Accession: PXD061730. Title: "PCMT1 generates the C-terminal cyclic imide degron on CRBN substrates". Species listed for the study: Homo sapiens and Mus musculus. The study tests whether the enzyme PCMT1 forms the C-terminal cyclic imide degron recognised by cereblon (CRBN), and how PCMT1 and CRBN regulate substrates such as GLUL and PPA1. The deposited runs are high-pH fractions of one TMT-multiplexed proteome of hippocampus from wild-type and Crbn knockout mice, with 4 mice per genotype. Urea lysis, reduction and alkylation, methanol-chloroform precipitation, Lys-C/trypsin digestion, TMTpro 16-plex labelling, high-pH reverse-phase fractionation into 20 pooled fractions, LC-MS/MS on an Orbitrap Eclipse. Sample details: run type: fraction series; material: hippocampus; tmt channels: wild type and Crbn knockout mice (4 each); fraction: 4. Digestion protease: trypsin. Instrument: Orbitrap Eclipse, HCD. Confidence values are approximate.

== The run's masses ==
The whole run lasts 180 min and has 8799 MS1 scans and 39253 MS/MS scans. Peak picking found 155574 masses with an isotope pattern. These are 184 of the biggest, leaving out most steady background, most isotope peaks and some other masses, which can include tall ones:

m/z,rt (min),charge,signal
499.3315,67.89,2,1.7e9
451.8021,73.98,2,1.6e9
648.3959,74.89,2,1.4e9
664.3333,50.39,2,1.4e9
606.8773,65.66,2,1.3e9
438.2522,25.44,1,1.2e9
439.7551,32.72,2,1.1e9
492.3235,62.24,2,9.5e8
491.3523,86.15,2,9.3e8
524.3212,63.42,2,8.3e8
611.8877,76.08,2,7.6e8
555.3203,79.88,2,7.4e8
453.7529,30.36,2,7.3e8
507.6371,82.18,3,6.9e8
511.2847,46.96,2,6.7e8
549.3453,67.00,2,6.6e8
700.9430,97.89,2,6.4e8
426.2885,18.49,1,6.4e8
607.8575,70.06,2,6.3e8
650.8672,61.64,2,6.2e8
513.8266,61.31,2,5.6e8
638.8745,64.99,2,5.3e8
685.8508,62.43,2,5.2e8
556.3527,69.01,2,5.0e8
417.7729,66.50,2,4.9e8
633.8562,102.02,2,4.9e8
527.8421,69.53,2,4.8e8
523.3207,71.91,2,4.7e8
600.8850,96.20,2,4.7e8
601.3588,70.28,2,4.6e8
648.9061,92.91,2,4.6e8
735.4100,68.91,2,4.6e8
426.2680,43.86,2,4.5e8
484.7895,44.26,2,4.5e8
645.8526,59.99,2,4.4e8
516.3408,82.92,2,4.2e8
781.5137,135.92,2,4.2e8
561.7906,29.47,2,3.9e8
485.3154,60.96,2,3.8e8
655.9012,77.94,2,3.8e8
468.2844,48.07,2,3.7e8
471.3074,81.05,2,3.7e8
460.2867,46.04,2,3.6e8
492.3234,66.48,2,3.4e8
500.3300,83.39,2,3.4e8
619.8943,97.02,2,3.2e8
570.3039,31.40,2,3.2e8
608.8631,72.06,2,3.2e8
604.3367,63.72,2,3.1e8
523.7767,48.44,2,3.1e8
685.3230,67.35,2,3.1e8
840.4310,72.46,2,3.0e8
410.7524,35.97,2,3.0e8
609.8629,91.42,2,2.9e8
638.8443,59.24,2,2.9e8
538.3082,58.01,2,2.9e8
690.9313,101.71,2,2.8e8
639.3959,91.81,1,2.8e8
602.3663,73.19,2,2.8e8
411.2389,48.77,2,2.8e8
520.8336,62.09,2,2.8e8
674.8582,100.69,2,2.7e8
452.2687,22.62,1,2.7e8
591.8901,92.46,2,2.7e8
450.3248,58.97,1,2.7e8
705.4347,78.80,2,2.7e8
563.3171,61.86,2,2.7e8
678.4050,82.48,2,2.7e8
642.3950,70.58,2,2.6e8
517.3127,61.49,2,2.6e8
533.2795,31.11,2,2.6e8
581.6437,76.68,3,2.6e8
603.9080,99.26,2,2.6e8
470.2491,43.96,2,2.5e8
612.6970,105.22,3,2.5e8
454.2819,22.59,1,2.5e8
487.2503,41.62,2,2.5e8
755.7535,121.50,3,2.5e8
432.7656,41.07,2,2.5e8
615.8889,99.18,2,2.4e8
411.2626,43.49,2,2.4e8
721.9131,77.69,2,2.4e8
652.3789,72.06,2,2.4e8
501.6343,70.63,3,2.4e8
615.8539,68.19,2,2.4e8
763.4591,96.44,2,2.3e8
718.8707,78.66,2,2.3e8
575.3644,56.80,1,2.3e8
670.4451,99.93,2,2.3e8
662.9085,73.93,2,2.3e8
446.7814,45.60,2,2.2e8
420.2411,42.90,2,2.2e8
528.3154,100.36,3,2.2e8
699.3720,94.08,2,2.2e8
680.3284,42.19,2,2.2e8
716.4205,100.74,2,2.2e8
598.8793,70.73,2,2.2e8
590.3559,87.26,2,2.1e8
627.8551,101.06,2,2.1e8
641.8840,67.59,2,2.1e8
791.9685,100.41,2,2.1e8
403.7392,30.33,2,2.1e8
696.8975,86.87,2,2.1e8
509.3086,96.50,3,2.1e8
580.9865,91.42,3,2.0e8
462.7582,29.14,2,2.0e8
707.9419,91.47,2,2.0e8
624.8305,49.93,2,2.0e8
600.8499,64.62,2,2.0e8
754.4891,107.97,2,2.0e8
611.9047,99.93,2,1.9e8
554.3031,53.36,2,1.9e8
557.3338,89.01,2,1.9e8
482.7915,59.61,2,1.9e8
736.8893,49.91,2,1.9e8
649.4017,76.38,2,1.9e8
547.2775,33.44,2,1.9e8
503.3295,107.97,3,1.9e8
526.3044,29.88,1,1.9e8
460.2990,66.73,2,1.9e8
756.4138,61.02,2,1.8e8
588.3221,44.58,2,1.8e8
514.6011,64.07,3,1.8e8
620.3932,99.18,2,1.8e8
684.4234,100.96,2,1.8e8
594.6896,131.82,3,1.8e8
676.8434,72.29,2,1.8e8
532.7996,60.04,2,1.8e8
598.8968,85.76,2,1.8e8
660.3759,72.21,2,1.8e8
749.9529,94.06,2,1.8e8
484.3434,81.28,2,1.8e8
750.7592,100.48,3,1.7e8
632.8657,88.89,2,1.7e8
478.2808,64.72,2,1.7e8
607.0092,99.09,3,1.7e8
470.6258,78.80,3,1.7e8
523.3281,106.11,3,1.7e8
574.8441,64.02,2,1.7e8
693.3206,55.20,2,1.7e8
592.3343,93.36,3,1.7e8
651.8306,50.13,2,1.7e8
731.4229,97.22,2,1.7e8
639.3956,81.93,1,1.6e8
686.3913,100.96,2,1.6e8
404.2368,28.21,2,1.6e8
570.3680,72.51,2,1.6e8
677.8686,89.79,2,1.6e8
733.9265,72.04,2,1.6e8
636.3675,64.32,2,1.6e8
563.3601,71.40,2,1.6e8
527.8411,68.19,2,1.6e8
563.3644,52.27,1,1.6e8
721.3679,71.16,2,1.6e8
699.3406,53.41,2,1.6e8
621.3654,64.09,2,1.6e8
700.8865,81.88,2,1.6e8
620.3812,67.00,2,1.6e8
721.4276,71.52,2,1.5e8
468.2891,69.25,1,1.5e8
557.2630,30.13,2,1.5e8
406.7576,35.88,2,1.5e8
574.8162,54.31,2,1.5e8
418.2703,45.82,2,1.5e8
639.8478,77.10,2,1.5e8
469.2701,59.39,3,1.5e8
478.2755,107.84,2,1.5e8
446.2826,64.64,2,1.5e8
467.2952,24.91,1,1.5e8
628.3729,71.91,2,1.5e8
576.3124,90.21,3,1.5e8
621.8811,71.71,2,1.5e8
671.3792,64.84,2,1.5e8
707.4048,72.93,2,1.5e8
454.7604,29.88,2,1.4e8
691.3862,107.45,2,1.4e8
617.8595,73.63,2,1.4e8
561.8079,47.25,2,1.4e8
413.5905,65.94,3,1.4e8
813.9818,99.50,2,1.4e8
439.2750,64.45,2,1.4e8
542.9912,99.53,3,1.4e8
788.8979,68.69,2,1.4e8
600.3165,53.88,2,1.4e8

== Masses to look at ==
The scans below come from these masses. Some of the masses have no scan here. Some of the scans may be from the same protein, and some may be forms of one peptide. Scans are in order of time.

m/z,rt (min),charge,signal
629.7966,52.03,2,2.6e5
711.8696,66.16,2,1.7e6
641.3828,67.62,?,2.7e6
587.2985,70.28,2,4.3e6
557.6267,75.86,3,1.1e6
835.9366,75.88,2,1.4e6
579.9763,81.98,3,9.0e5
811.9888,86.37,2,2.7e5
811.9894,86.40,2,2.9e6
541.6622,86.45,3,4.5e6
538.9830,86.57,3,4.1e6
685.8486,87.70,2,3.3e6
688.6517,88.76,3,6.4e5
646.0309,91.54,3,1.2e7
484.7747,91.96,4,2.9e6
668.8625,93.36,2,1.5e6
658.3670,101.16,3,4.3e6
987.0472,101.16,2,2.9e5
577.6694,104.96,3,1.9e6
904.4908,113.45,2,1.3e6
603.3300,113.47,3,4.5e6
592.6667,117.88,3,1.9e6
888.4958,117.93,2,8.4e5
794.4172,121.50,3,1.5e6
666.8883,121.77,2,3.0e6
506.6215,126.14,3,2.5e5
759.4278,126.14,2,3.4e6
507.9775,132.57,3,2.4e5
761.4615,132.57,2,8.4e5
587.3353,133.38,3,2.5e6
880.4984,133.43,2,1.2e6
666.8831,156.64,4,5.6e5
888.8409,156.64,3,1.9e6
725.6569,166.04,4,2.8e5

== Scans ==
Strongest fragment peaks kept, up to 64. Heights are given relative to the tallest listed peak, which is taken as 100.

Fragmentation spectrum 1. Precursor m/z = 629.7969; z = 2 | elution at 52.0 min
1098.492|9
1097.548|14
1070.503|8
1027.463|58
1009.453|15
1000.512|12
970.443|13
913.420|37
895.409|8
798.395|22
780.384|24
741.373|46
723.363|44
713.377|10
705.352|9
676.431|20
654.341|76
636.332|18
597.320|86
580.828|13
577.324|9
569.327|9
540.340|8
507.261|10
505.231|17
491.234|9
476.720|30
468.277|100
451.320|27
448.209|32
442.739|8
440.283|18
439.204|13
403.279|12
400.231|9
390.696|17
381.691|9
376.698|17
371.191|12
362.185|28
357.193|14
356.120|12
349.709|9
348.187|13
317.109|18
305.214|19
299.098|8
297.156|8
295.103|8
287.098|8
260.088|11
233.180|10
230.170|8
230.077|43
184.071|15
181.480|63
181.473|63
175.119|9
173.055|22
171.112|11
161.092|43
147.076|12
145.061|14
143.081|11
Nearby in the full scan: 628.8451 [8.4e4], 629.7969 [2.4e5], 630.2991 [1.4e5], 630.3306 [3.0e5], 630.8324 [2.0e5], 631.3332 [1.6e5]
Top candidate: [+304.2071]-YEGSGDGGAAA (prob. 99%)
Protein: Fructose-bisphosphate aldolase C (Aldoc, P05063)
Peak annotations:
- 143.08: y2-18
- 145.06: int. GS
- 161.09: y2
- 173.06: int. GD
- 230.08: int. GDG
- 260.09: int. SGD
- 287.10: int. GDGG
- 305.21: whole tag
- 317.11: int. GSGD
- 440.28: a1
- 468.28: b1
- 569.33: a2
- 597.32: b2
- 636.33: b3-18
- 654.34: b3
- 713.38: a4
- 723.36: b4-18
- 741.37: b4
- 780.38: b5-18
- 798.40: b5
- 895.41: b6-18
- 913.42: b6
- 970.44: b7
- 1009.45: b8-18
- 1027.46: b8
- 1070.50: a9
- 1098.49: b9

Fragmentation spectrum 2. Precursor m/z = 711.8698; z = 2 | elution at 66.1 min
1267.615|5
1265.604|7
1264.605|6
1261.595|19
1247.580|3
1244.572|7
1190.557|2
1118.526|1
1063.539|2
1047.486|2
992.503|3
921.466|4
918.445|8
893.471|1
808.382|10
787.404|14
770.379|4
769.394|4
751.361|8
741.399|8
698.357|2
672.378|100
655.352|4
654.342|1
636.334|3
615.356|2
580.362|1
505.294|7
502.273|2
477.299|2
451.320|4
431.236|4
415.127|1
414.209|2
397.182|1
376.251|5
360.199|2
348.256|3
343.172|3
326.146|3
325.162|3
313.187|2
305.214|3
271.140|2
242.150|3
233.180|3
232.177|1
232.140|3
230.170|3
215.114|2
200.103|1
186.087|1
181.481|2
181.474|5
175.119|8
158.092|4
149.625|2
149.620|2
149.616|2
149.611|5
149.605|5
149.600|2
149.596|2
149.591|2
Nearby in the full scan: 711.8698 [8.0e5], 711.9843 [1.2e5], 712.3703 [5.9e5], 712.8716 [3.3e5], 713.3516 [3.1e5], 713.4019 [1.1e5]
Top candidate: [+304.2071]-AEMN[+0.9840]GLAAQGR (prob. 99%)
Protein: Fructose-bisphosphate aldolase C (Aldoc, P05063)
Peak annotations:
- 158.09: y1-17
- 175.12: y1
- 186.09: int. QG
- 200.10: int. AQ
- 215.11: y2-17
- 232.14: y2
- 242.15: int. GLA
- 271.14: int. AAQ
- 305.21: whole tag
- 313.19: int. GLAA
- 343.17: y3-17
- 348.26: a1
- 360.20: y3
- 376.25: b1
- 414.21: y4-17
- 431.24: y4
- 477.30: a2
- 502.27: y5
- 505.29: b2
- 615.36: y6
- 636.33: b3
- 655.35: y7-17
- 672.38: y7
- 751.36: b4
- 770.38: y8-17
- 787.40: y8
- 808.38: b5
- 893.47: a6
- 918.45: y9
- 921.47: b6
- 992.50: b7
- 1047.49: y10
- 1063.54: b8

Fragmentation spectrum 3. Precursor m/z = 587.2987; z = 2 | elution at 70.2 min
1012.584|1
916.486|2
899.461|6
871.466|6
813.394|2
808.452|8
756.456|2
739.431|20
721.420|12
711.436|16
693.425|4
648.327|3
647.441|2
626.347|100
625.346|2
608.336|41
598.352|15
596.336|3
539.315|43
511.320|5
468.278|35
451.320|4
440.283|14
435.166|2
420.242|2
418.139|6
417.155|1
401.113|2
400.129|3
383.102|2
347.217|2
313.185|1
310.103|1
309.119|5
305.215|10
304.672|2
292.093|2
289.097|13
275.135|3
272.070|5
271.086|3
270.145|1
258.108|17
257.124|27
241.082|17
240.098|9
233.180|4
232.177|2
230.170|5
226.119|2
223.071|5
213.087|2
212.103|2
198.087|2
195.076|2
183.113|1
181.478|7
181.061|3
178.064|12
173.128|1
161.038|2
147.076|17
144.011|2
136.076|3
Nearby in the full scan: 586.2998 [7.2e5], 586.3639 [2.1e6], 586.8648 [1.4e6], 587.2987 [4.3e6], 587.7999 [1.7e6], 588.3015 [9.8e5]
Top candidate: [+304.2071]-YASIC[+57.0215]QQ (prob. 99%)
Protein: Fructose-bisphosphate aldolase C (Aldoc, P05063) (or a close relative)
Peak annotations:
- 136.08: imm Y
- 147.08: y1
- 257.12: y2-18
- 258.11: y2-17
- 275.14: y2
- 289.10: int. C[+57.0215]Q
- 305.22: whole tag
- 417.16: y3-18
- 418.14: y3-17
- 435.17: y3
- 440.28: a1
- 468.28: b1
- 511.32: a2
- 539.32: b2
- 598.35: a3
- 608.34: b3-18
- 626.35: b3
- 711.44: a4
- 721.42: b4-18
- 739.43: b4
- 871.47: a5
- 899.46: b5

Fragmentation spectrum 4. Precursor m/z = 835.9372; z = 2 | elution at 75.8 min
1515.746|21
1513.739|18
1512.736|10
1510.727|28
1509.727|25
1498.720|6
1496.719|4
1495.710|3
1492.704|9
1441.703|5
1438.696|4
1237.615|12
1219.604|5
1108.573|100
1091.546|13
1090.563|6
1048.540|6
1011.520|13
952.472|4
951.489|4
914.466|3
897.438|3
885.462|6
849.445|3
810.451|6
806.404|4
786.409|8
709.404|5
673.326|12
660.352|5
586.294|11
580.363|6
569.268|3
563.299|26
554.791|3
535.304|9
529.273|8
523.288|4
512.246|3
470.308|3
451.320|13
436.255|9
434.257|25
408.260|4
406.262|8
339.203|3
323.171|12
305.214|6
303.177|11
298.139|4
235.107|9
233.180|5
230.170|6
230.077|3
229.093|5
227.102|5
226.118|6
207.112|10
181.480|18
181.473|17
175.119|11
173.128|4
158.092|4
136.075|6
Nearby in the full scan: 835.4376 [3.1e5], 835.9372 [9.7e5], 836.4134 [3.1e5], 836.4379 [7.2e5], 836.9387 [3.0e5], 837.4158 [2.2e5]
Top candidate: [+304.2071]-EEPPQLSGPEAGR (prob. 99%)
Protein: Protein PRRC2A (Prrc2a, Q7TSC1)
Peak annotations:
- 158.09: y1-17
- 175.12: y1
- 226.12: int. PQ
- 227.10: int. EP
- 298.14: int. PEA
- 303.18: y3
- 305.21: whole tag
- 323.17: int. PPQ
- 339.20: int. PQL
- 406.26: a1
- 434.26: b1
- 436.26: int. PPQL
- 512.25: y5-17
- 523.29: int. PPQLS
- 529.27: y5
- 535.30: a2
- 554.79: y11^2
- 563.30: b2
- 569.27: y6-17
- 586.29: y6
- 660.35: b3
- 673.33: y7
- 786.41: y8
- 885.46: b5
- 897.44: y9-17
- 914.47: y9
- 1011.52: y10
- 1090.56: y11-18
- 1091.55: y11-17
- 1108.57: y11
- 1219.60: y12-18
- 1237.62: y12

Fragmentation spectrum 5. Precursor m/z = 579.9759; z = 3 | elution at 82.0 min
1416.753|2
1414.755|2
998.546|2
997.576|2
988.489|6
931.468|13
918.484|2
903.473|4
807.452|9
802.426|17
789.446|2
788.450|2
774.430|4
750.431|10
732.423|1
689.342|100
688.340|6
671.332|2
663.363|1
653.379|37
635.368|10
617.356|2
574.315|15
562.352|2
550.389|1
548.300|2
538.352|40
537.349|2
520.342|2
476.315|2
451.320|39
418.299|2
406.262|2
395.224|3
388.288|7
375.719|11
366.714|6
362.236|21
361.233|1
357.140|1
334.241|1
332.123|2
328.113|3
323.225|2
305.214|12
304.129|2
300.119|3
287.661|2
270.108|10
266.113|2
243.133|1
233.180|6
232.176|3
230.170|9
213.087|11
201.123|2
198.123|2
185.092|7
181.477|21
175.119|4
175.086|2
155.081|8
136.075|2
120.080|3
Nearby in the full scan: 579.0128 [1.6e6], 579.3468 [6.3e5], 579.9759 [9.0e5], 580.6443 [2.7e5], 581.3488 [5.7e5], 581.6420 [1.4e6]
Top candidate: [+304.2071]-GPDDLEGPDSK[+304.2071] (prob. 99%)
Protein: Protein PRRC2A (Prrc2a, Q7TSC1)
Peak annotations:
- 155.08: int. GP
- 185.09: int. PD-28
- 213.09: int. PD
- 243.13: int. LE
- 270.11: int. GPD
- 300.12: int. PDS
- 305.21: whole tag
- 328.11: int. PDD
- 334.24: a1
- 357.14: int. GPDS
- 362.24: b1
- 366.71: y4-18^2
- 375.72: y4^2
- 395.22: y5-18^2
- 451.32: y1
- 520.34: y2-18
- 538.35: y2
- 574.32: b3
- 635.37: y3-18
- 653.38: y3
- 671.33: b4-18
- 689.34: b4
- 732.42: y4-18
- 750.43: y4
- 774.43: a5
- 789.45: y5-18
- 802.43: b5
- 807.45: y5
- 903.47: a6
- 918.48: y6-18
- 931.47: b6
- 988.49: b7

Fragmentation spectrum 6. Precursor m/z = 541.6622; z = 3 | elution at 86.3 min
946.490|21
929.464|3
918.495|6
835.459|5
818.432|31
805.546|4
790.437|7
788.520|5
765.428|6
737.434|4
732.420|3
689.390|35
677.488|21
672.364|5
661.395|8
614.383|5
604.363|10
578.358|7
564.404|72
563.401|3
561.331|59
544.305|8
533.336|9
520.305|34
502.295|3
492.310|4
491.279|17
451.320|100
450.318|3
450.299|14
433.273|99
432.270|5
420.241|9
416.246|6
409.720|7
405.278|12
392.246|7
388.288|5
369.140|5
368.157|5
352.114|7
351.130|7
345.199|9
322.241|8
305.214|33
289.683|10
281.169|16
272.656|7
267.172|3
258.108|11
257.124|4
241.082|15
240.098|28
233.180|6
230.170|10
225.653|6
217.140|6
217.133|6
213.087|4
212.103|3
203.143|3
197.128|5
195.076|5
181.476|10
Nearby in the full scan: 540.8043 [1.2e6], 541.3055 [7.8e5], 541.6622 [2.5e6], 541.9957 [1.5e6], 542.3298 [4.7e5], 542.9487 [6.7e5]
Top candidate: [+304.2071]-QQQEQLLK[+304.2071] (prob. 99%)
Protein: Protein PRRC2A (Prrc2a, Q7TSC1)
Peak annotations:
- 240.10: int. QE-18
- 257.12: int. QQ
- 258.11: int. QE
- 305.21: whole tag
- 405.28: a1
- 433.27: b1
- 451.32: y1
- 533.34: a2
- 544.31: b2-17
- 561.33: b2
- 564.40: y2
- 661.40: a3
- 672.36: b3-17
- 677.49: y3
- 689.39: b3
- 788.52: y4-17
- 790.44: a4
- 805.55: y4
- 818.43: b4
- 918.50: a5
- 929.46: b5-17
- 946.49: b5

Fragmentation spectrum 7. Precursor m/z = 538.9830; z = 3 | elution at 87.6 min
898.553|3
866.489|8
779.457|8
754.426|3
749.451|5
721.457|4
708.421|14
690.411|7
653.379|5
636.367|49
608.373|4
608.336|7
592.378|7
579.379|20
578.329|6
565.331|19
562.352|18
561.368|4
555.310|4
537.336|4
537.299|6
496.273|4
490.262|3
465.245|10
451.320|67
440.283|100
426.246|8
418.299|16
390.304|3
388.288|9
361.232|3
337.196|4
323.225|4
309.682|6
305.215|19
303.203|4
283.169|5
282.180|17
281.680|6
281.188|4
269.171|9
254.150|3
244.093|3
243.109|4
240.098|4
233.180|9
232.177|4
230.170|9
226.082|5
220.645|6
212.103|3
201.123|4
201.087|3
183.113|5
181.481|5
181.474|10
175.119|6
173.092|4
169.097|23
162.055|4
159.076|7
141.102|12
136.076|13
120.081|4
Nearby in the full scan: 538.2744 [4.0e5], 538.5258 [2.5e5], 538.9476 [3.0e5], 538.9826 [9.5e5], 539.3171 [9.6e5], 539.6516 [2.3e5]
Top candidate: [+304.2071]-YPALSAEQK[+304.2071] (prob. 99%)
Protein: Fructose-bisphosphate aldolase C (Aldoc, P05063)
Peak annotations:
- 136.08: imm Y
- 141.10: int. PA-28
- 159.08: int. SA
- 169.10: int. PA
- 173.09: int. AE-28
- 183.11: int. LS-18
- 201.09: int. AE
- 201.12: int. LS
- 281.68: y2-17^2
- 282.18: int. PAL
- 305.22: whole tag
- 440.28: a1
- 451.32: y1
- 537.34: a2
- 561.37: y2-18
- 562.35: y2-17
- 565.33: b2
- 579.38: y2
- 608.37: a3
- 636.37: b3
- 690.41: y3-18
- 708.42: y3
- 721.46: a4
- 749.45: b4
- 779.46: y4
- 866.49: y5

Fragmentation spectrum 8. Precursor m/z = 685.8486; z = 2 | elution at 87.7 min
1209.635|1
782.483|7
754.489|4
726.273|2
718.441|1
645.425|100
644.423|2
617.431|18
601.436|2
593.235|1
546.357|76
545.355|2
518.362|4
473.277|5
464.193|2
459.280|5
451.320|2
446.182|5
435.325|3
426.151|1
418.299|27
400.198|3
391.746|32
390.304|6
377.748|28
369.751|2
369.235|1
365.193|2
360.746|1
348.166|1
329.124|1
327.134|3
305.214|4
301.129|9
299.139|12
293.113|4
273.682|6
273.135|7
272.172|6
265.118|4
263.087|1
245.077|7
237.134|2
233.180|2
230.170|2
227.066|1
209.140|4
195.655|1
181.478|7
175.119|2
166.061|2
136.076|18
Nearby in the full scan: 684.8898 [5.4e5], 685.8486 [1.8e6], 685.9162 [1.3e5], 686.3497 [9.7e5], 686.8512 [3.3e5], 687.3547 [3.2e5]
Top candidate: [+304.2071]-IQVHYYED (prob. 98%)
Protein: F-actin-capping protein subunit alpha-2 (Capza2, P47754) (or a close relative)
Peak annotations:
- 136.08: imm Y
- 209.14: int. VH-28
- 237.13: int. VH
- 245.08: y2-18
- 263.09: y2
- 265.12: int. YE-28
- 273.14: int. HY-28
- 293.11: int. YE
- 299.14: int. YY-28
- 301.13: int. HY
- 305.21: whole tag
- 327.13: int. YY
- 365.19: int. QVH
- 390.30: a1
- 391.75: b4^2
- 400.20: int. VHY
- 418.30: b1
- 426.15: y3
- 464.19: int. HYY
- 473.28: b5^2
- 518.36: a2
- 546.36: b2
- 593.24: int. HYYE
- 617.43: a3
- 645.43: b3
- 726.27: y5
- 754.49: a4
- 782.48: b4

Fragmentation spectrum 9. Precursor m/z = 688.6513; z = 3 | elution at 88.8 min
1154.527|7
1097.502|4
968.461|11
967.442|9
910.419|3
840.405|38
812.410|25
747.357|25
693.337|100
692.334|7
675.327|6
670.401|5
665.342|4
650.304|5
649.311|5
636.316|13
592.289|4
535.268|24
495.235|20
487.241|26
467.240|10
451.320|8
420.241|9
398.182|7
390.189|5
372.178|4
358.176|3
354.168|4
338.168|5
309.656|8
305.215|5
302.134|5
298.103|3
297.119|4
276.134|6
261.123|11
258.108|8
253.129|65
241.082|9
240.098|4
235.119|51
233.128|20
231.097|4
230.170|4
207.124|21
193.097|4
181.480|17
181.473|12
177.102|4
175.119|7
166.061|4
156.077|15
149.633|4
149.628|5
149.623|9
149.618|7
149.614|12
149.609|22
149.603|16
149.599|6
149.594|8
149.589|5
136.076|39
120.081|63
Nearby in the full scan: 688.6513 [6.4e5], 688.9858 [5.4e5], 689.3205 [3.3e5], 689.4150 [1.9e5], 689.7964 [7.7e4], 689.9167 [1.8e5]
Top candidate: [+304.2071]-DDTGFQEGYPYPHPH (prob. 99%)
Protein: Large ribosomal subunit protein mL37 (Mrpl37, Q921S7)
Peak annotations:
- 120.08: imm F
- 136.08: imm Y
- 156.08: y1
- 233.13: int. YP-28
- 235.12: y2-18
- 240.10: int. QE-18
- 253.13: y2
- 258.11: int. QE
- 261.12: int. YP
- 276.13: int. FQ
- 305.22: whole tag
- 358.18: int. PYP
- 372.18: y3-18
- 390.19: y3
- 398.18: int. YPH
- 420.24: b1
- 487.24: y4
- 495.24: int. PYPH
- 535.27: b2
- 592.29: int. PYPHP
- 636.32: b3
- 650.30: y5
- 665.34: a4
- 675.33: b4-18
- 693.34: b4
- 747.36: y6
- 812.41: a5
- 840.41: b5
- 910.42: y7
- 967.44: y8
- 968.46: b6
- 1097.50: b7
- 1154.53: b8

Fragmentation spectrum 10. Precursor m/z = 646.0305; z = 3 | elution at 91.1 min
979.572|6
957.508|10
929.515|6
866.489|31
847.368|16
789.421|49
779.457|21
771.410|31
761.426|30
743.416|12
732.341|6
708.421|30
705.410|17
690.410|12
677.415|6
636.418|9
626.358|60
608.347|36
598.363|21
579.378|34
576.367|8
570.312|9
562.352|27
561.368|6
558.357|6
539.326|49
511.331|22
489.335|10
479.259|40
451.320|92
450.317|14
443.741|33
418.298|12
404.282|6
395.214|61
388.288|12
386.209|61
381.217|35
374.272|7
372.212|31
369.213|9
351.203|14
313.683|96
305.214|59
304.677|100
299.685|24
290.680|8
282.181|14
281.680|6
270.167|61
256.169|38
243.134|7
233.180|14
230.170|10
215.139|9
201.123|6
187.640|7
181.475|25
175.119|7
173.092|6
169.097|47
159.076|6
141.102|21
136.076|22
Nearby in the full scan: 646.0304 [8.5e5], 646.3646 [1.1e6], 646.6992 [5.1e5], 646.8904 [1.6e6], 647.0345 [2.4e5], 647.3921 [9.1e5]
Relative to scan 7, the neutral mass is about 321.14 Da heavier. Shared peaks include scan 7's y1, y2, y3, y4 and y5. Moved by the same mass: that scan's b3 to 957.51 (b6 here).
Top candidate: [+304.2071]-PHSYPALSAEQK[+304.2071] (prob. 99%)
Protein: Fructose-bisphosphate aldolase C (Aldoc, P05063)
Peak annotations:
- 136.08: imm Y
- 141.10: int. PA-28
- 159.08: int. SA
- 169.10: int. PA
- 201.12: int. LS
- 270.17: b2^2
- 281.68: y2-17^2
- 282.18: int. PAL
- 304.68: b3-18^2
- 305.21: whole tag
- 313.68: b3^2
- 369.21: int. PALS
- 374.27: a1
- 386.21: b4-18^2
- 395.21: b4^2
- 443.74: b5^2
- 451.32: y1
- 479.26: b6^2
- 511.33: a2
- 539.33: b2
- 561.37: y2-18
- 562.35: y2-17
- 570.31: b8-18^2
- 579.38: y2
- 598.36: a3
- 608.35: b3-18
- 626.36: b3
- 690.41: y3-18
- 708.42: y3
- 761.43: a4
- 771.41: b4-18
- 779.46: y4
- 789.42: b4
- 866.49: y5
- 929.52: a6
- 957.51: b6
- 979.57: y6

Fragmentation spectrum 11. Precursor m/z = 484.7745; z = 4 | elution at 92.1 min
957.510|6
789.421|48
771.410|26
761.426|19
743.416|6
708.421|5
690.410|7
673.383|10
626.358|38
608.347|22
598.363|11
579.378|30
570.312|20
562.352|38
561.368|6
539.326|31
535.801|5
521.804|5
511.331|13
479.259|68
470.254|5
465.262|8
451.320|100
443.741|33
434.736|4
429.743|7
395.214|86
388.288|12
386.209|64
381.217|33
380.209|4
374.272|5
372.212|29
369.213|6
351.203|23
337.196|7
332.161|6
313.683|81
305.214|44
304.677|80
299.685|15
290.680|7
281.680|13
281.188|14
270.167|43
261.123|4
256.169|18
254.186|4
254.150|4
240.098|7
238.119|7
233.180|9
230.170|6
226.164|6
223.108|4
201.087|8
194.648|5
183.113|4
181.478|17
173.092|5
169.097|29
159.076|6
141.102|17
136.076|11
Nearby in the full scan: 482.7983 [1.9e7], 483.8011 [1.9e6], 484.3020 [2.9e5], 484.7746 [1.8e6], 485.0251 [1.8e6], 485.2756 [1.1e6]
Same neutral mass as scan 10, at another charge. Shared peaks include scan 10's b4, b4^2, b5^2, b6, b6^2, y1, y2 and y3.
Top candidate: [+304.2071]-PHSYPALSAEQK[+304.2071] (prob. 99%)
Protein: Fructose-bisphosphate aldolase C (Aldoc, P05063)
Peak annotations:
- 136.08: imm Y
- 141.10: int. PA-28
- 159.08: int. SA
- 169.10: int. PA
- 173.09: int. AE-28
- 201.09: int. AE
- 226.16: y1^2
- 261.12: int. YP
- 270.17: b2^2
- 281.68: y2-17^2
- 304.68: b3-18^2
- 305.21: whole tag
- 313.68: b3^2
- 332.16: int. YPA
- 369.21: int. PALS
- 374.27: a1
- 386.21: b4-18^2
- 395.21: b4^2
- 434.74: b5-18^2
- 443.74: b5^2
- 451.32: y1
- 470.25: b6-18^2
- 479.26: b6^2
- 511.33: a2
- 535.80: b7^2
- 539.33: b2
- 561.37: y2-18
- 562.35: y2-17
- 570.31: b8-18^2
- 579.38: y2
- 598.36: a3
- 608.35: b3-18
- 626.36: b3
- 690.41: y3-18
- 708.42: y3
- 761.43: a4
- 771.41: b4-18
- 789.42: b4
- 957.51: b6

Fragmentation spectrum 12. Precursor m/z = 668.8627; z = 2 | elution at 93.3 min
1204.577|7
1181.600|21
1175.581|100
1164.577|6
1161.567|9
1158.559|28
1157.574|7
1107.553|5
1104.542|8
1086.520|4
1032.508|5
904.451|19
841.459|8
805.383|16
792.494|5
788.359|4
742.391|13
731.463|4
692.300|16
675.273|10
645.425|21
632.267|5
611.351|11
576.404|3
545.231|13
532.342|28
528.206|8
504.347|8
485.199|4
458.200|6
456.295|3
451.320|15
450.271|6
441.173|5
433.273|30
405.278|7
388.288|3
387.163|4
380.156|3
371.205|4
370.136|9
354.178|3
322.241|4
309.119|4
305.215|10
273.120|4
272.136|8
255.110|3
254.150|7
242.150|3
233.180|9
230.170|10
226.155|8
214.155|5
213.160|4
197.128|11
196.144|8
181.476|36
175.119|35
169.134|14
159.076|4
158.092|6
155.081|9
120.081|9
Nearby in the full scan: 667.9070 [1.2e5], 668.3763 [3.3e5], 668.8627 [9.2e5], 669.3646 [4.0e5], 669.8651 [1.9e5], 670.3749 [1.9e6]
Top candidate: [+304.2071]-QVLFSADD[-18.0106]R (prob. 90%)
Protein: Fructose-bisphosphate aldolase C (Aldoc, P05063)
Peak annotations:
- 120.08: imm F
- 158.09: y1-17
- 175.12: y1
- 255.11: y2-17
- 272.14: y2
- 273.12: y5^2
- 305.22: whole tag
- 370.14: y3-17
- 387.16: y3
- 405.28: a1
- 433.27: b1
- 441.17: y4-17
- 458.20: y4
- 504.35: a2
- 528.21: y5-17
- 532.34: b2
- 545.23: y5
- 645.43: b3
- 675.27: y6-17
- 692.30: y6
- 788.36: y7-17
- 792.49: b4
- 805.38: y7
- 904.45: y8

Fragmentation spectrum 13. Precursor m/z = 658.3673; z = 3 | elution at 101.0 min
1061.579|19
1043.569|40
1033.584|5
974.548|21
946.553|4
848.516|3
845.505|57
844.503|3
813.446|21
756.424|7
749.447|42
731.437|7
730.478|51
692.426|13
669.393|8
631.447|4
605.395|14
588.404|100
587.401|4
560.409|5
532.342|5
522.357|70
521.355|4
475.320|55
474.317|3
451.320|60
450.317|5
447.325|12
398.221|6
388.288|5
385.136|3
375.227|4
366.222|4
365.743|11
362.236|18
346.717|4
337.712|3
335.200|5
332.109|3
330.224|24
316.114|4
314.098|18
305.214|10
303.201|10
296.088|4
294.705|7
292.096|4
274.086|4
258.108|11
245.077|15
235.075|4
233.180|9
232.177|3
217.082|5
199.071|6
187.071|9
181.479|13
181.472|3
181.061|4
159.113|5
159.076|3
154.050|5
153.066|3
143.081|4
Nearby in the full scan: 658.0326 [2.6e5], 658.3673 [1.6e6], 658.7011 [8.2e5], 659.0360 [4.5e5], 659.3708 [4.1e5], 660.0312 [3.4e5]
Top candidate: [+304.2071]-GILAADESVGSM[+15.9949]AK[+304.2071] (prob. 99%)
Protein: Fructose-bisphosphate aldolase C (Aldoc, P05063)
Peak annotations:
- 143.08: int. AA
- 159.08: int. AD-28
- 187.07: int. AD
- 199.07: int. ES-18
- 217.08: int. ES
- 235.08: int. SM[+15.9949]
- 245.08: int. DE
- 258.11: int. AAD
- 274.09: int. GSM[+15.9949]-18
- 292.10: int. GSM[+15.9949]
- 303.20: y3-64^2
- 305.21: whole tag
- 314.10: int. DES-18
- 316.11: int. ADE
- 332.11: int. DES
- 335.20: y3^2
- 362.24: b1
- 398.22: y5-18^2
- 447.33: a2
- 451.32: y1
- 475.32: b2
- 522.36: y2
- 560.41: a3
- 588.40: b3
- 605.40: y3-64
- 669.39: y3
- 692.43: y4-64
- 730.48: b5
- 749.45: y5-64
- 756.42: y4
- 813.45: y5
- 845.51: b6
- 848.52: y6-64
- 946.55: a7
- 974.55: b7
- 1033.58: a8
- 1043.57: b8-18
- 1061.58: b8

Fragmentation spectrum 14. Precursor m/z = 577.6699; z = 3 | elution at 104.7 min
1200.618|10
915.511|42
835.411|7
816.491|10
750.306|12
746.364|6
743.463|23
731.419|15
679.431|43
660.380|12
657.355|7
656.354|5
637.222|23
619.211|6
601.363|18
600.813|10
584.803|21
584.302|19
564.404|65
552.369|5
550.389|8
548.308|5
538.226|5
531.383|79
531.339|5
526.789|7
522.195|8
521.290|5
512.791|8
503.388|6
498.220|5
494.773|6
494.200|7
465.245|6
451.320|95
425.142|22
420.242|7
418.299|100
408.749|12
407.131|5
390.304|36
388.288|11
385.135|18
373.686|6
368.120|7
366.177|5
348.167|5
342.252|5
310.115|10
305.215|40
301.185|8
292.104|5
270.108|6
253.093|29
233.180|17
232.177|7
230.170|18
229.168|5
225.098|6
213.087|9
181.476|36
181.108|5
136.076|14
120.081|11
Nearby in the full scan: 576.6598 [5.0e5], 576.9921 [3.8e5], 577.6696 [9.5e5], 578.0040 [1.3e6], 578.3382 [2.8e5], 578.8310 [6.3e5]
Top candidate: [+304.2071]-ILPDGDHDLK[+304.2071] (prob. 99%)
Protein: Fructose-bisphosphate aldolase C (Aldoc, P05063) (or a close relative)
Peak annotations:
- 213.09: int. PD
- 225.10: int. DH-28
- 253.09: int. DH
- 270.11: int. PDG
- 305.22: whole tag
- 310.12: int. GDH
- 366.18: int. HDL
- 368.12: int. DHD
- 385.14: int. PDGD
- 390.30: a1
- 408.75: y4^2
- 418.30: b1
- 425.14: int. DGDH
- 451.32: y1
- 494.77: y6^2
- 503.39: a2
- 522.20: int. PDGDH
- 526.79: b7^2
- 531.38: b2
- 564.40: y2
- 584.30: b8^2
- 584.80: b8^2+i
- 600.81: y8^2
- 637.22: int. PDGDHD
- 657.36: y9^2
- 679.43: y3
- 743.46: b4
- 816.49: y4
- 915.51: b6
- 1200.62: y8

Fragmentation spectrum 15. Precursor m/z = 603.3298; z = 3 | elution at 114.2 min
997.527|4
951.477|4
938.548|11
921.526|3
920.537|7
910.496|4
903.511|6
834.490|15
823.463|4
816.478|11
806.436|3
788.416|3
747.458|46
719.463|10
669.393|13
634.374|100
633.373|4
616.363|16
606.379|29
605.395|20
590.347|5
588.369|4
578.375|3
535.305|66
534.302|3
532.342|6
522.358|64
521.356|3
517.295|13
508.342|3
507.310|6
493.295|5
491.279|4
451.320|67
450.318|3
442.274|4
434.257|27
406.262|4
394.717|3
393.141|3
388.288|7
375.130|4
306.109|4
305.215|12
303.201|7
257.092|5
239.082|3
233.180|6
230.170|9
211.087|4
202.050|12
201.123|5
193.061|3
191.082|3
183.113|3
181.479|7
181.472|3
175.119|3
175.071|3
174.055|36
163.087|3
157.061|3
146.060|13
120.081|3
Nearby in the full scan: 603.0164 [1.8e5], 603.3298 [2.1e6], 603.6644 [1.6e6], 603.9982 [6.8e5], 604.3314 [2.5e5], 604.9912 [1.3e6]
Top candidate: [+304.2071]-ETVLSSW[+31.9898]M[+15.9949]AK[+304.2071] (prob. 90%)
Protein: Calcium-dependent secretion activator 1 (Cadps, Q80TJ1)
Peak annotations:
- 157.06: int. SS-18
- 175.07: int. SS
- 183.11: int. TV-18
- 201.12: int. TV
- 305.22: whole tag
- 306.11: int. SW[+31.9898]
- 375.13: int. SSW[+31.9898]-18
- 393.14: int. SSW[+31.9898]
- 406.26: a1
- 434.26: b1
- 451.32: y1
- 507.31: a2
- 517.30: b2-18
- 522.36: y2
- 535.31: b2
- 605.40: y3-64
- 606.38: a3
- 616.36: b3-18
- 634.37: b3
- 669.39: y3
- 719.46: a4
- 747.46: b4
- 816.48: b5-18
- 823.46: y4-64
- 834.49: b5
- 903.51: b6-18
- 910.50: y5-64
- 921.53: b6
- 997.53: y6-64

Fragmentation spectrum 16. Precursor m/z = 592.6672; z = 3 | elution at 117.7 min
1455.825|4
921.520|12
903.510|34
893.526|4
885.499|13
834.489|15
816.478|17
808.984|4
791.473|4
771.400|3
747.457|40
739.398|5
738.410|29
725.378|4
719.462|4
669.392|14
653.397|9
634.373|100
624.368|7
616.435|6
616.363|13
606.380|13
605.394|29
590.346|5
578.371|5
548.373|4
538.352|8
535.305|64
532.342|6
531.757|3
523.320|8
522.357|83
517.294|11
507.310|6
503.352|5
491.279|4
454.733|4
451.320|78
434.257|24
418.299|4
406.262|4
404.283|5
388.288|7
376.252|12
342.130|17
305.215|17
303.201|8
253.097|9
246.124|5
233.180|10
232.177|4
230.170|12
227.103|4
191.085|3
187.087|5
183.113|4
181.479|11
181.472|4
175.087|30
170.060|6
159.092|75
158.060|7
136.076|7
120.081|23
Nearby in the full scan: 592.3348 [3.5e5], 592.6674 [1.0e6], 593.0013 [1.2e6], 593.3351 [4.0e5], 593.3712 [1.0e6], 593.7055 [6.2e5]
Relative to scan 15, this peptide measures about 31.99 Da lighter. Shared peaks include scan 15's b2, b3, b4, b5, b6, y1, y2 and y3.
Top candidate: [+304.2071]-ETVLSSWM[+15.9949]AK[+304.2071] (prob. 99%)
Protein: Calcium-dependent secretion activator 1 (Cadps, Q80TJ1)
Peak annotations:
- 159.09: imm W
- 305.22: whole tag
- 406.26: a1
- 434.26: b1
- 451.32: y1
- 507.31: a2
- 517.29: b2-18
- 522.36: y2
- 535.31: b2
- 605.39: y3-64
- 606.38: a3
- 616.36: b3-18
- 634.37: b3
- 669.39: y3
- 719.46: a4
- 747.46: b4
- 791.47: y4-64
- 816.48: b5-18
- 834.49: b5
- 893.53: a6
- 903.51: b6-18
- 921.52: b6

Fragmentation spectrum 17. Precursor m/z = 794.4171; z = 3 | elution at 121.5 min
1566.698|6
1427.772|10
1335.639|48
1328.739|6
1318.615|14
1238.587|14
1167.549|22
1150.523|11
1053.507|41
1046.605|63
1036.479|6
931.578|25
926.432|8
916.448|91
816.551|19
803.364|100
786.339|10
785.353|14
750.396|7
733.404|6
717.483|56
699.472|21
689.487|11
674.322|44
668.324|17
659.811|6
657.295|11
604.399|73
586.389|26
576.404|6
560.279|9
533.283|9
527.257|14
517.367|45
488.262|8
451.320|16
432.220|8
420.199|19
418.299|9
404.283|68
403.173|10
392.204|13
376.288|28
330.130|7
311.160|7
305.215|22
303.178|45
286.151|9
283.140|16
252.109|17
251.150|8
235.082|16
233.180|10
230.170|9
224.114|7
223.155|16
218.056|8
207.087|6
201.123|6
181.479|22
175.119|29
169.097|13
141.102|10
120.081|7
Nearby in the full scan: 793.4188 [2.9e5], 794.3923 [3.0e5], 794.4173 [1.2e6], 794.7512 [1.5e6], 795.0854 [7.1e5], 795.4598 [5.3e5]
Top candidate: [+304.2071]-VLSLVDDPANHIENQEQR (prob. 99%)
Protein: Large ribosomal subunit protein mL37 (Mrpl37, Q921S7)
Peak annotations:
- 141.10: int. PA-28
- 169.10: int. PA
- 175.12: y1
- 201.12: int. LS
- 223.16: int. HI-28
- 224.11: int. NH-28
- 251.15: int. HI
- 252.11: int. NH
- 283.14: int. PAN
- 286.15: y2-17
- 303.18: y2
- 305.22: whole tag
- 330.13: int. VDD
- 376.29: a1
- 404.28: b1
- 420.20: int. PANH
- 432.22: y3
- 517.37: b2
- 527.26: y8^2
- 533.28: int. PANHI
- 560.28: y4
- 576.40: a3
- 586.39: b3-18
- 604.40: b3
- 657.30: y5-17
- 659.81: y11-17^2
- 668.32: y11^2
- 674.32: y5
- 689.49: a4
- 699.47: b4-18
- 717.48: b4
- 733.40: b11^2
- 785.35: y6-18
- 786.34: y6-17
- 803.36: y6
- 816.55: b5
- 916.45: y7
- 931.58: b6
- 1036.48: y8-17
- 1046.61: b7
- 1053.51: y8
- 1150.52: y9-17
- 1167.55: y9
- 1238.59: y10
- 1318.62: y11-17
- 1328.74: b10
- 1335.64: y11

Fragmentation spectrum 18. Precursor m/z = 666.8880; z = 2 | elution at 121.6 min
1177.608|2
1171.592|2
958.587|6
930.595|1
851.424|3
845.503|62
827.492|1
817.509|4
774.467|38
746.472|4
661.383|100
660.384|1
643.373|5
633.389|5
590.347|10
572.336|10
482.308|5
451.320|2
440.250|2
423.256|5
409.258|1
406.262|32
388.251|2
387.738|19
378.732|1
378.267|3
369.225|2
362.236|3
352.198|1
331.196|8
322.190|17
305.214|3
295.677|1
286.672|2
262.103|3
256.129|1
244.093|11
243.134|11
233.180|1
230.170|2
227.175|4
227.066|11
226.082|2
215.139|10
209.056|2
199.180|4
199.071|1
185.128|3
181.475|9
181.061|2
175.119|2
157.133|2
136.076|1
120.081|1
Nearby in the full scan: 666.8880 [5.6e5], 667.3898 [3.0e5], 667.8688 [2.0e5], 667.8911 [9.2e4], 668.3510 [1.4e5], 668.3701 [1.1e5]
Top candidate: [+304.2071]-TPSALAILEN (prob. 99%)
Protein: Fructose-bisphosphate aldolase C (Aldoc, P05063)
Peak annotations:
- 157.13: int. AL-28
- 185.13: int. AL
- 199.18: int. IL-28
- 215.14: int. LE-28
- 227.18: int. IL
- 243.13: int. LE
- 244.09: y2-18
- 256.13: int. PSA
- 262.10: y2
- 305.21: whole tag
- 378.27: a1
- 406.26: b1
- 440.25: int. PSALA
- 572.34: b3-18
- 590.35: b3
- 633.39: a4
- 643.37: b4-18
- 661.38: b4
- 746.47: a5
- 774.47: b5
- 817.51: a6
- 827.49: b6-18
- 845.50: b6
- 930.60: a7
- 958.59: b7

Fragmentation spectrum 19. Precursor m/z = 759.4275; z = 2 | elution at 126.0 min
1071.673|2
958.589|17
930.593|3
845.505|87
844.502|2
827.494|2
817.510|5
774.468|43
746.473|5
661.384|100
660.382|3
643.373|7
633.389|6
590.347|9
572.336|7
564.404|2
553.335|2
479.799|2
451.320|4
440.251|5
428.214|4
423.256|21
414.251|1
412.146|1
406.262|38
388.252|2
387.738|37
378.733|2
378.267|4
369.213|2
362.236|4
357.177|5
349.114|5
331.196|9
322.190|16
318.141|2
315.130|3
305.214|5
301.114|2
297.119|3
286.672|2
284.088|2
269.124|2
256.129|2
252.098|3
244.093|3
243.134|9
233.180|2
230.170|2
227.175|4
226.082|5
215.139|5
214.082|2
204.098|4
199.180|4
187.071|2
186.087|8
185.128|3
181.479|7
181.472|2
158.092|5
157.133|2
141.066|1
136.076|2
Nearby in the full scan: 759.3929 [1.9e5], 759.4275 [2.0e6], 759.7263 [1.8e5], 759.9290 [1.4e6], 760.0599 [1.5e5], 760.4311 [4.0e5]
Relative to scan 18, this peptide measures about 185.08 Da heavier. The peaks in common include that scan's b1, b3, b4, b5, b6 and b7.
Top candidate: [+304.2071]-TPSALAILENAN (prob. 99%)
Protein: Fructose-bisphosphate aldolase C (Aldoc, P05063)
Peak annotations:
- 157.13: int. AL-28
- 185.13: int. AL
- 186.09: y2-18
- 187.07: y2-17
- 199.18: int. IL-28
- 204.10: y2
- 215.14: int. LE-28
- 226.08: int. EN-18
- 227.18: int. IL
- 243.13: int. LE
- 244.09: int. EN
- 256.13: int. PSA
- 297.12: int. ENA-18
- 301.11: y3-17
- 305.21: whole tag
- 315.13: int. ENA
- 318.14: y3
- 357.18: int. LEN
- 369.21: int. PSAL
- 378.27: a1
- 406.26: b1
- 428.21: int. LENA
- 440.25: int. PSALA
- 553.34: int. PSALAI
- 572.34: b3-18
- 590.35: b3
- 633.39: a4
- 643.37: b4-18
- 661.38: b4
- 746.47: a5
- 774.47: b5
- 817.51: a6
- 827.49: b6-18
- 845.51: b6
- 930.59: a7
- 958.59: b7
- 1071.67: b8

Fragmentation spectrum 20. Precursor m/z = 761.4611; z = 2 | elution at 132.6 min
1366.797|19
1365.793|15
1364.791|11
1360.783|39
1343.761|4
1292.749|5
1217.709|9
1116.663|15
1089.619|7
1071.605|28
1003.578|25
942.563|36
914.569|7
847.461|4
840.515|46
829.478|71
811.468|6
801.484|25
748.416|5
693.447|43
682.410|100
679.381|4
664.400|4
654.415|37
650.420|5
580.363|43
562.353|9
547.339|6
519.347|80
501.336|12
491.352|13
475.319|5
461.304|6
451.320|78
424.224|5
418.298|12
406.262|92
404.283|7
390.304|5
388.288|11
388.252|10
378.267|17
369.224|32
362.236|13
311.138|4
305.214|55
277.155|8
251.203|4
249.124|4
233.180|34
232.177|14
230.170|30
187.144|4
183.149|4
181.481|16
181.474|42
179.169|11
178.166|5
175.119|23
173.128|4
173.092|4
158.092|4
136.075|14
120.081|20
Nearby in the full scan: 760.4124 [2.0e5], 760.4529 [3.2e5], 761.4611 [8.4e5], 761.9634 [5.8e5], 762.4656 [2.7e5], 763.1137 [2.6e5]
Top candidate: [+304.2071]-TLYFLEK[+304.2071] (prob. 90%); alternatively [+304.2071]-TLYFIEK[+304.2071] (prob. 5%)
The sequence fits with Ile and with Leu.
Protein: Large ribosomal subunit protein mL37 (Mrpl37, Q921S7) (or a close relative)
Peak annotations (best match):
- 120.08: imm F
- 136.08: imm Y
- 277.16: int. LY
- 305.21: whole tag
- 311.14: int. YF
- 378.27: a1
- 406.26: b1
- 424.22: int. LYF
- 451.32: y1
- 491.35: a2
- 501.34: b2-18
- 519.35: b2
- 562.35: y2-18
- 580.36: y2
- 654.42: a3
- 664.40: b3-18
- 682.41: b3
- 693.45: y3
- 801.48: a4
- 811.47: b4-18
- 829.48: b4
- 840.52: y4
- 914.57: a5
- 942.56: b5
- 1003.58: y5
- 1071.61: b6
- 1116.66: y6

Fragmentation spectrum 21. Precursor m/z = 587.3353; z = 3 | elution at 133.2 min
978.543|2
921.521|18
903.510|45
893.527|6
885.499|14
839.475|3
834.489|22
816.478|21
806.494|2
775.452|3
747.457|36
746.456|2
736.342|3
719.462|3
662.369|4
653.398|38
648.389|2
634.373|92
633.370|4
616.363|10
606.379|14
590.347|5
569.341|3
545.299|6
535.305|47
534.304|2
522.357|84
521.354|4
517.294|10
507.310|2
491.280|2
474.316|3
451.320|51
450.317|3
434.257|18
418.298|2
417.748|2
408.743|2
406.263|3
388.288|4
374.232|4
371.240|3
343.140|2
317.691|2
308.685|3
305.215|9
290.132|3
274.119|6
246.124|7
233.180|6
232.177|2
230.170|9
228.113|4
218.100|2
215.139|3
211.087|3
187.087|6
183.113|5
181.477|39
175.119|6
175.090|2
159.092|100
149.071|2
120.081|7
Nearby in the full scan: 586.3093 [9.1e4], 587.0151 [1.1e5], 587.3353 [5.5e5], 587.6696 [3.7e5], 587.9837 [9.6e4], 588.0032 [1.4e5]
Relative to scan 16, this peptide measures about 16.00 Da lighter. The peaks in common include that scan's b1, b2, b3, b4, b5, b6, y1 and y2. Moved by the same mass: that scan's y3 to 653.40.
Top candidate: [+304.2071]-ETVLSSWMAK[+304.2071] (prob. 99%)
Protein: Calcium-dependent secretion activator 1 (Cadps, Q80TJ1)
Peak annotations:
- 159.09: imm W
- 246.12: int. SW-28
- 274.12: int. SW
- 305.22: whole tag
- 406.26: a1
- 434.26: b1
- 451.32: y1
- 507.31: a2
- 517.29: b2-18
- 522.36: y2
- 535.31: b2
- 606.38: a3
- 616.36: b3-18
- 634.37: b3
- 653.40: y3
- 719.46: a4
- 747.46: b4
- 806.49: a5
- 816.48: b5-18
- 834.49: b5
- 839.48: y4
- 893.53: a6
- 903.51: b6-18
- 921.52: b6

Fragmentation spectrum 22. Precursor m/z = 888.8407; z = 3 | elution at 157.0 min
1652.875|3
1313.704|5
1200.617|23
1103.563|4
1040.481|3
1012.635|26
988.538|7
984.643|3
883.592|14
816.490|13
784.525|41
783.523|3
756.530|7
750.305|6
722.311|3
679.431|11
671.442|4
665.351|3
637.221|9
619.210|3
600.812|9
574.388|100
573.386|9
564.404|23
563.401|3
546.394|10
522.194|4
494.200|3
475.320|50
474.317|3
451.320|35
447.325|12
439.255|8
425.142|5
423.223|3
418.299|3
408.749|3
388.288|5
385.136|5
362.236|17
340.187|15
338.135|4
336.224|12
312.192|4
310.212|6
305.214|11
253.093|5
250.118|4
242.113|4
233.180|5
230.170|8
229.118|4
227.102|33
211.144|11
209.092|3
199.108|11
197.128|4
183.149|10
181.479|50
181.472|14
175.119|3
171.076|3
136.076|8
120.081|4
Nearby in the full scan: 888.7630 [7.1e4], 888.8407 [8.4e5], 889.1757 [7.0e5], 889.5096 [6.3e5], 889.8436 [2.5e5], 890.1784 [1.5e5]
Relative to scan 14, this peptide measures about 933.51 Da heavier. The peaks in common include that scan's y1, y2, y3, y4, y4^2, y8 and y8^2.
Top candidate: [+304.2071]-GIVPIVEPEILPDGDHDLK[+304.2071] (prob. 99%)
Protein: Fructose-bisphosphate aldolase C (Aldoc, P05063) (or a close relative)
Peak annotations:
- 183.15: int. PI-28
- 197.13: int. VP
- 199.11: int. EP-28
- 209.09: int. EP-18
- 211.14: int. PI
- 227.10: int. EP
- 229.12: int. VE
- 253.09: int. DH
- 305.21: whole tag
- 310.21: int. IVP
- 340.19: int. PEI
- 362.24: b1
- 385.14: int. PDGD
- 408.75: y4^2
- 425.14: int. DGDH
- 439.26: int. PIVE
- 447.33: a2
- 451.32: y1
- 475.32: b2
- 522.19: int. PDGDH
- 546.39: a3
- 564.40: y2
- 574.39: b3
- 600.81: y8^2
- 637.22: int. PDGDHD
- 665.35: int. PIVEPE
- 671.44: b4
- 679.43: y3
- 756.53: a5
- 784.53: b5
- 816.49: y4
- 883.59: b6
- 984.64: a7
- 988.54: y6
- 1012.64: b7
- 1103.56: y7
- 1200.62: y8
- 1313.70: y9
- 1652.88: y12

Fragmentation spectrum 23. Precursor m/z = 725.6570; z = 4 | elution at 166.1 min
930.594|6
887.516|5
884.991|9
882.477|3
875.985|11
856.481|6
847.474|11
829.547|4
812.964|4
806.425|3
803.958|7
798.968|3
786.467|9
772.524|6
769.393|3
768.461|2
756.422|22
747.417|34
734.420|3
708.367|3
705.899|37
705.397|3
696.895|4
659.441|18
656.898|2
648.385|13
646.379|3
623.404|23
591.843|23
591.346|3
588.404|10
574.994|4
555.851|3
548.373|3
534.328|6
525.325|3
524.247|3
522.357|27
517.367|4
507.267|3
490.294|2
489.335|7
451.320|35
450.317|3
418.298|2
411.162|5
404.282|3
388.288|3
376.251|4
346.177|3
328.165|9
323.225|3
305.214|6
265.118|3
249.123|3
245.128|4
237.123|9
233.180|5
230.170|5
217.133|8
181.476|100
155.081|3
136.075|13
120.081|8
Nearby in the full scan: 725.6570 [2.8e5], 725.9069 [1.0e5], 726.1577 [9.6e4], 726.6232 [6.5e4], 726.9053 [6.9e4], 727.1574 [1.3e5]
Top candidate: [+304.2071]-ALVAIGTHDLDTLSGPFTYTAK[+304.2071] (prob. 99%)
Protein: Phenylalanine--tRNA ligase beta subunit (Farsb, Q9WUA2)
Peak annotations:
- 120.08: imm F
- 136.08: imm Y
- 155.08: int. GP
- 217.13: int. PF-28
- 237.12: int. TY-28
- 245.13: int. PF
- 249.12: int. FT
- 265.12: int. TY
- 305.21: whole tag
- 328.17: int. PFT-18
- 346.18: int. PFT
- 376.25: b1
- 411.16: int. GTHD
- 451.32: y1
- 489.34: b2
- 522.36: y2
- 525.33: b8-18^2
- 534.33: b8^2
- 588.40: b3
- 591.84: b9^2
- 623.40: y3
- 648.39: b10^2
- 659.44: b4
- 696.90: b11-18^2
- 705.90: b11^2
- 747.42: b12-18^2
- 756.42: b12^2
- 768.46: y4-18
- 772.52: b5
- 786.47: y4
- 803.96: b13-18^2
- 812.96: b13^2
- 829.55: b6
- 847.47: b14-18^2
- 856.48: b14^2
- 875.99: b15-18^2
- 884.99: b15^2
- 887.52: y5
- 930.59: b7

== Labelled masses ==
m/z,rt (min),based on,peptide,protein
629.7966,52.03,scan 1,[+304.2071]-YEGSGDGGAAA,Aldoc
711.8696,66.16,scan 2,[+304.2071]-AEMN[+0.9840]GLAAQGR,Aldoc
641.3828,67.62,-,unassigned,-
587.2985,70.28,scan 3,[+304.2071]-YASIC[+57.0215]QQ,Aldoc (or a close relative)
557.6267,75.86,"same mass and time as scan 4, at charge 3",[+304.2071]-EEPPQLSGPEAGR,Prrc2a
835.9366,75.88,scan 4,[+304.2071]-EEPPQLSGPEAGR,Prrc2a
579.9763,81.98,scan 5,[+304.2071]-GPDDLEGPDSK[+304.2071],Prrc2a
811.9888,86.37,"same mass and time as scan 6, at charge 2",[+304.2071]-QQQEQLLK[+304.2071],Prrc2a
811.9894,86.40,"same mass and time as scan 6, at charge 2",[+304.2071]-QQQEQLLK[+304.2071],Prrc2a
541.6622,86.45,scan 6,[+304.2071]-QQQEQLLK[+304.2071],Prrc2a
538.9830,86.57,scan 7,[+304.2071]-YPALSAEQK[+304.2071],Aldoc
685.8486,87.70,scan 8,[+304.2071]-IQVHYYED,Capza2 (or a close relative)
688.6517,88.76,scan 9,[+304.2071]-DDTGFQEGYPYPHPH,Mrpl37
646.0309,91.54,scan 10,[+304.2071]-PHSYPALSAEQK[+304.2071],Aldoc
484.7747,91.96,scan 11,[+304.2071]-PHSYPALSAEQK[+304.2071],Aldoc
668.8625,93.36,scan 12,[+304.2071]-QVLFSADD[-18.0106]R,Aldoc
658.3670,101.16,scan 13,[+304.2071]-GILAADESVGSM[+15.9949]AK[+304.2071],Aldoc
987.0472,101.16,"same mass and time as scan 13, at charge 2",[+304.2071]-GILAADESVGSM[+15.9949]AK[+304.2071],Aldoc
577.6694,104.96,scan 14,[+304.2071]-ILPDGDHDLK[+304.2071],Aldoc (or a close relative)
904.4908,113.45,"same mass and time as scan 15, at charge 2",[+304.2071]-ETVLSSW[+31.9898]M[+15.9949]AK[+304.2071],Cadps
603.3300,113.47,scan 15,[+304.2071]-ETVLSSW[+31.9898]M[+15.9949]AK[+304.2071],Cadps
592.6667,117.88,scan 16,[+304.2071]-ETVLSSWM[+15.9949]AK[+304.2071],Cadps
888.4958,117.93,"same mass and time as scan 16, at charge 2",[+304.2071]-ETVLSSWM[+15.9949]AK[+304.2071],Cadps
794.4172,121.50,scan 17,[+304.2071]-VLSLVDDPANHIENQEQR,Mrpl37
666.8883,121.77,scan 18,[+304.2071]-TPSALAILEN,Aldoc
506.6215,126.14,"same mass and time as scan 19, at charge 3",[+304.2071]-TPSALAILENAN,Aldoc
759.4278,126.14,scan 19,[+304.2071]-TPSALAILENAN,Aldoc
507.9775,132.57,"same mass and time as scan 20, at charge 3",[+304.2071]-TLYFLEK[+304.2071],Mrpl37 (or a close relative)
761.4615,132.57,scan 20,[+304.2071]-TLYFLEK[+304.2071],Mrpl37 (or a close relative)
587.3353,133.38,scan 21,[+304.2071]-ETVLSSWMAK[+304.2071],Cadps
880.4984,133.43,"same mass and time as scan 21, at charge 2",[+304.2071]-ETVLSSWMAK[+304.2071],Cadps
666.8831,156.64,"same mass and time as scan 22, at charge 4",[+304.2071]-GIVPIVEPEILPDGDHDLK[+304.2071],Aldoc (or a close relative)
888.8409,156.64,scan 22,[+304.2071]-GIVPIVEPEILPDGDHDLK[+304.2071],Aldoc (or a close relative)
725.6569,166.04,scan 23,[+304.2071]-ALVAIGTHDLDTLSGPFTYTAK[+304.2071],Farsb

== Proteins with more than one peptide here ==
- Scans 1, 2, 3, 7, 10, 11, 12, 13, 14, 18, 19 and 22: 11 peptides of Fructose-bisphosphate aldolase C (Aldoc, P05063). These scans cover residues 2-13, 29-42, 61-69, 158-169, 174-180, 182-200 and 332-353 of its 363 residues. 3 of the peptides could also come from a close relative.
- Scans 4, 5 and 6: 3 peptides of Protein PRRC2A (Prrc2a, Q7TSC1). These scans cover residues 214-224, 649-656 and 891-903 of its 2158 residues.
- Scans 9, 17 and 20: 3 peptides of Large ribosomal subunit protein mL37 (Mrpl37, Q921S7). These scans cover residues 136-153 and 275-296 of its 423 residues. 1 of the peptides could also come from a close relative.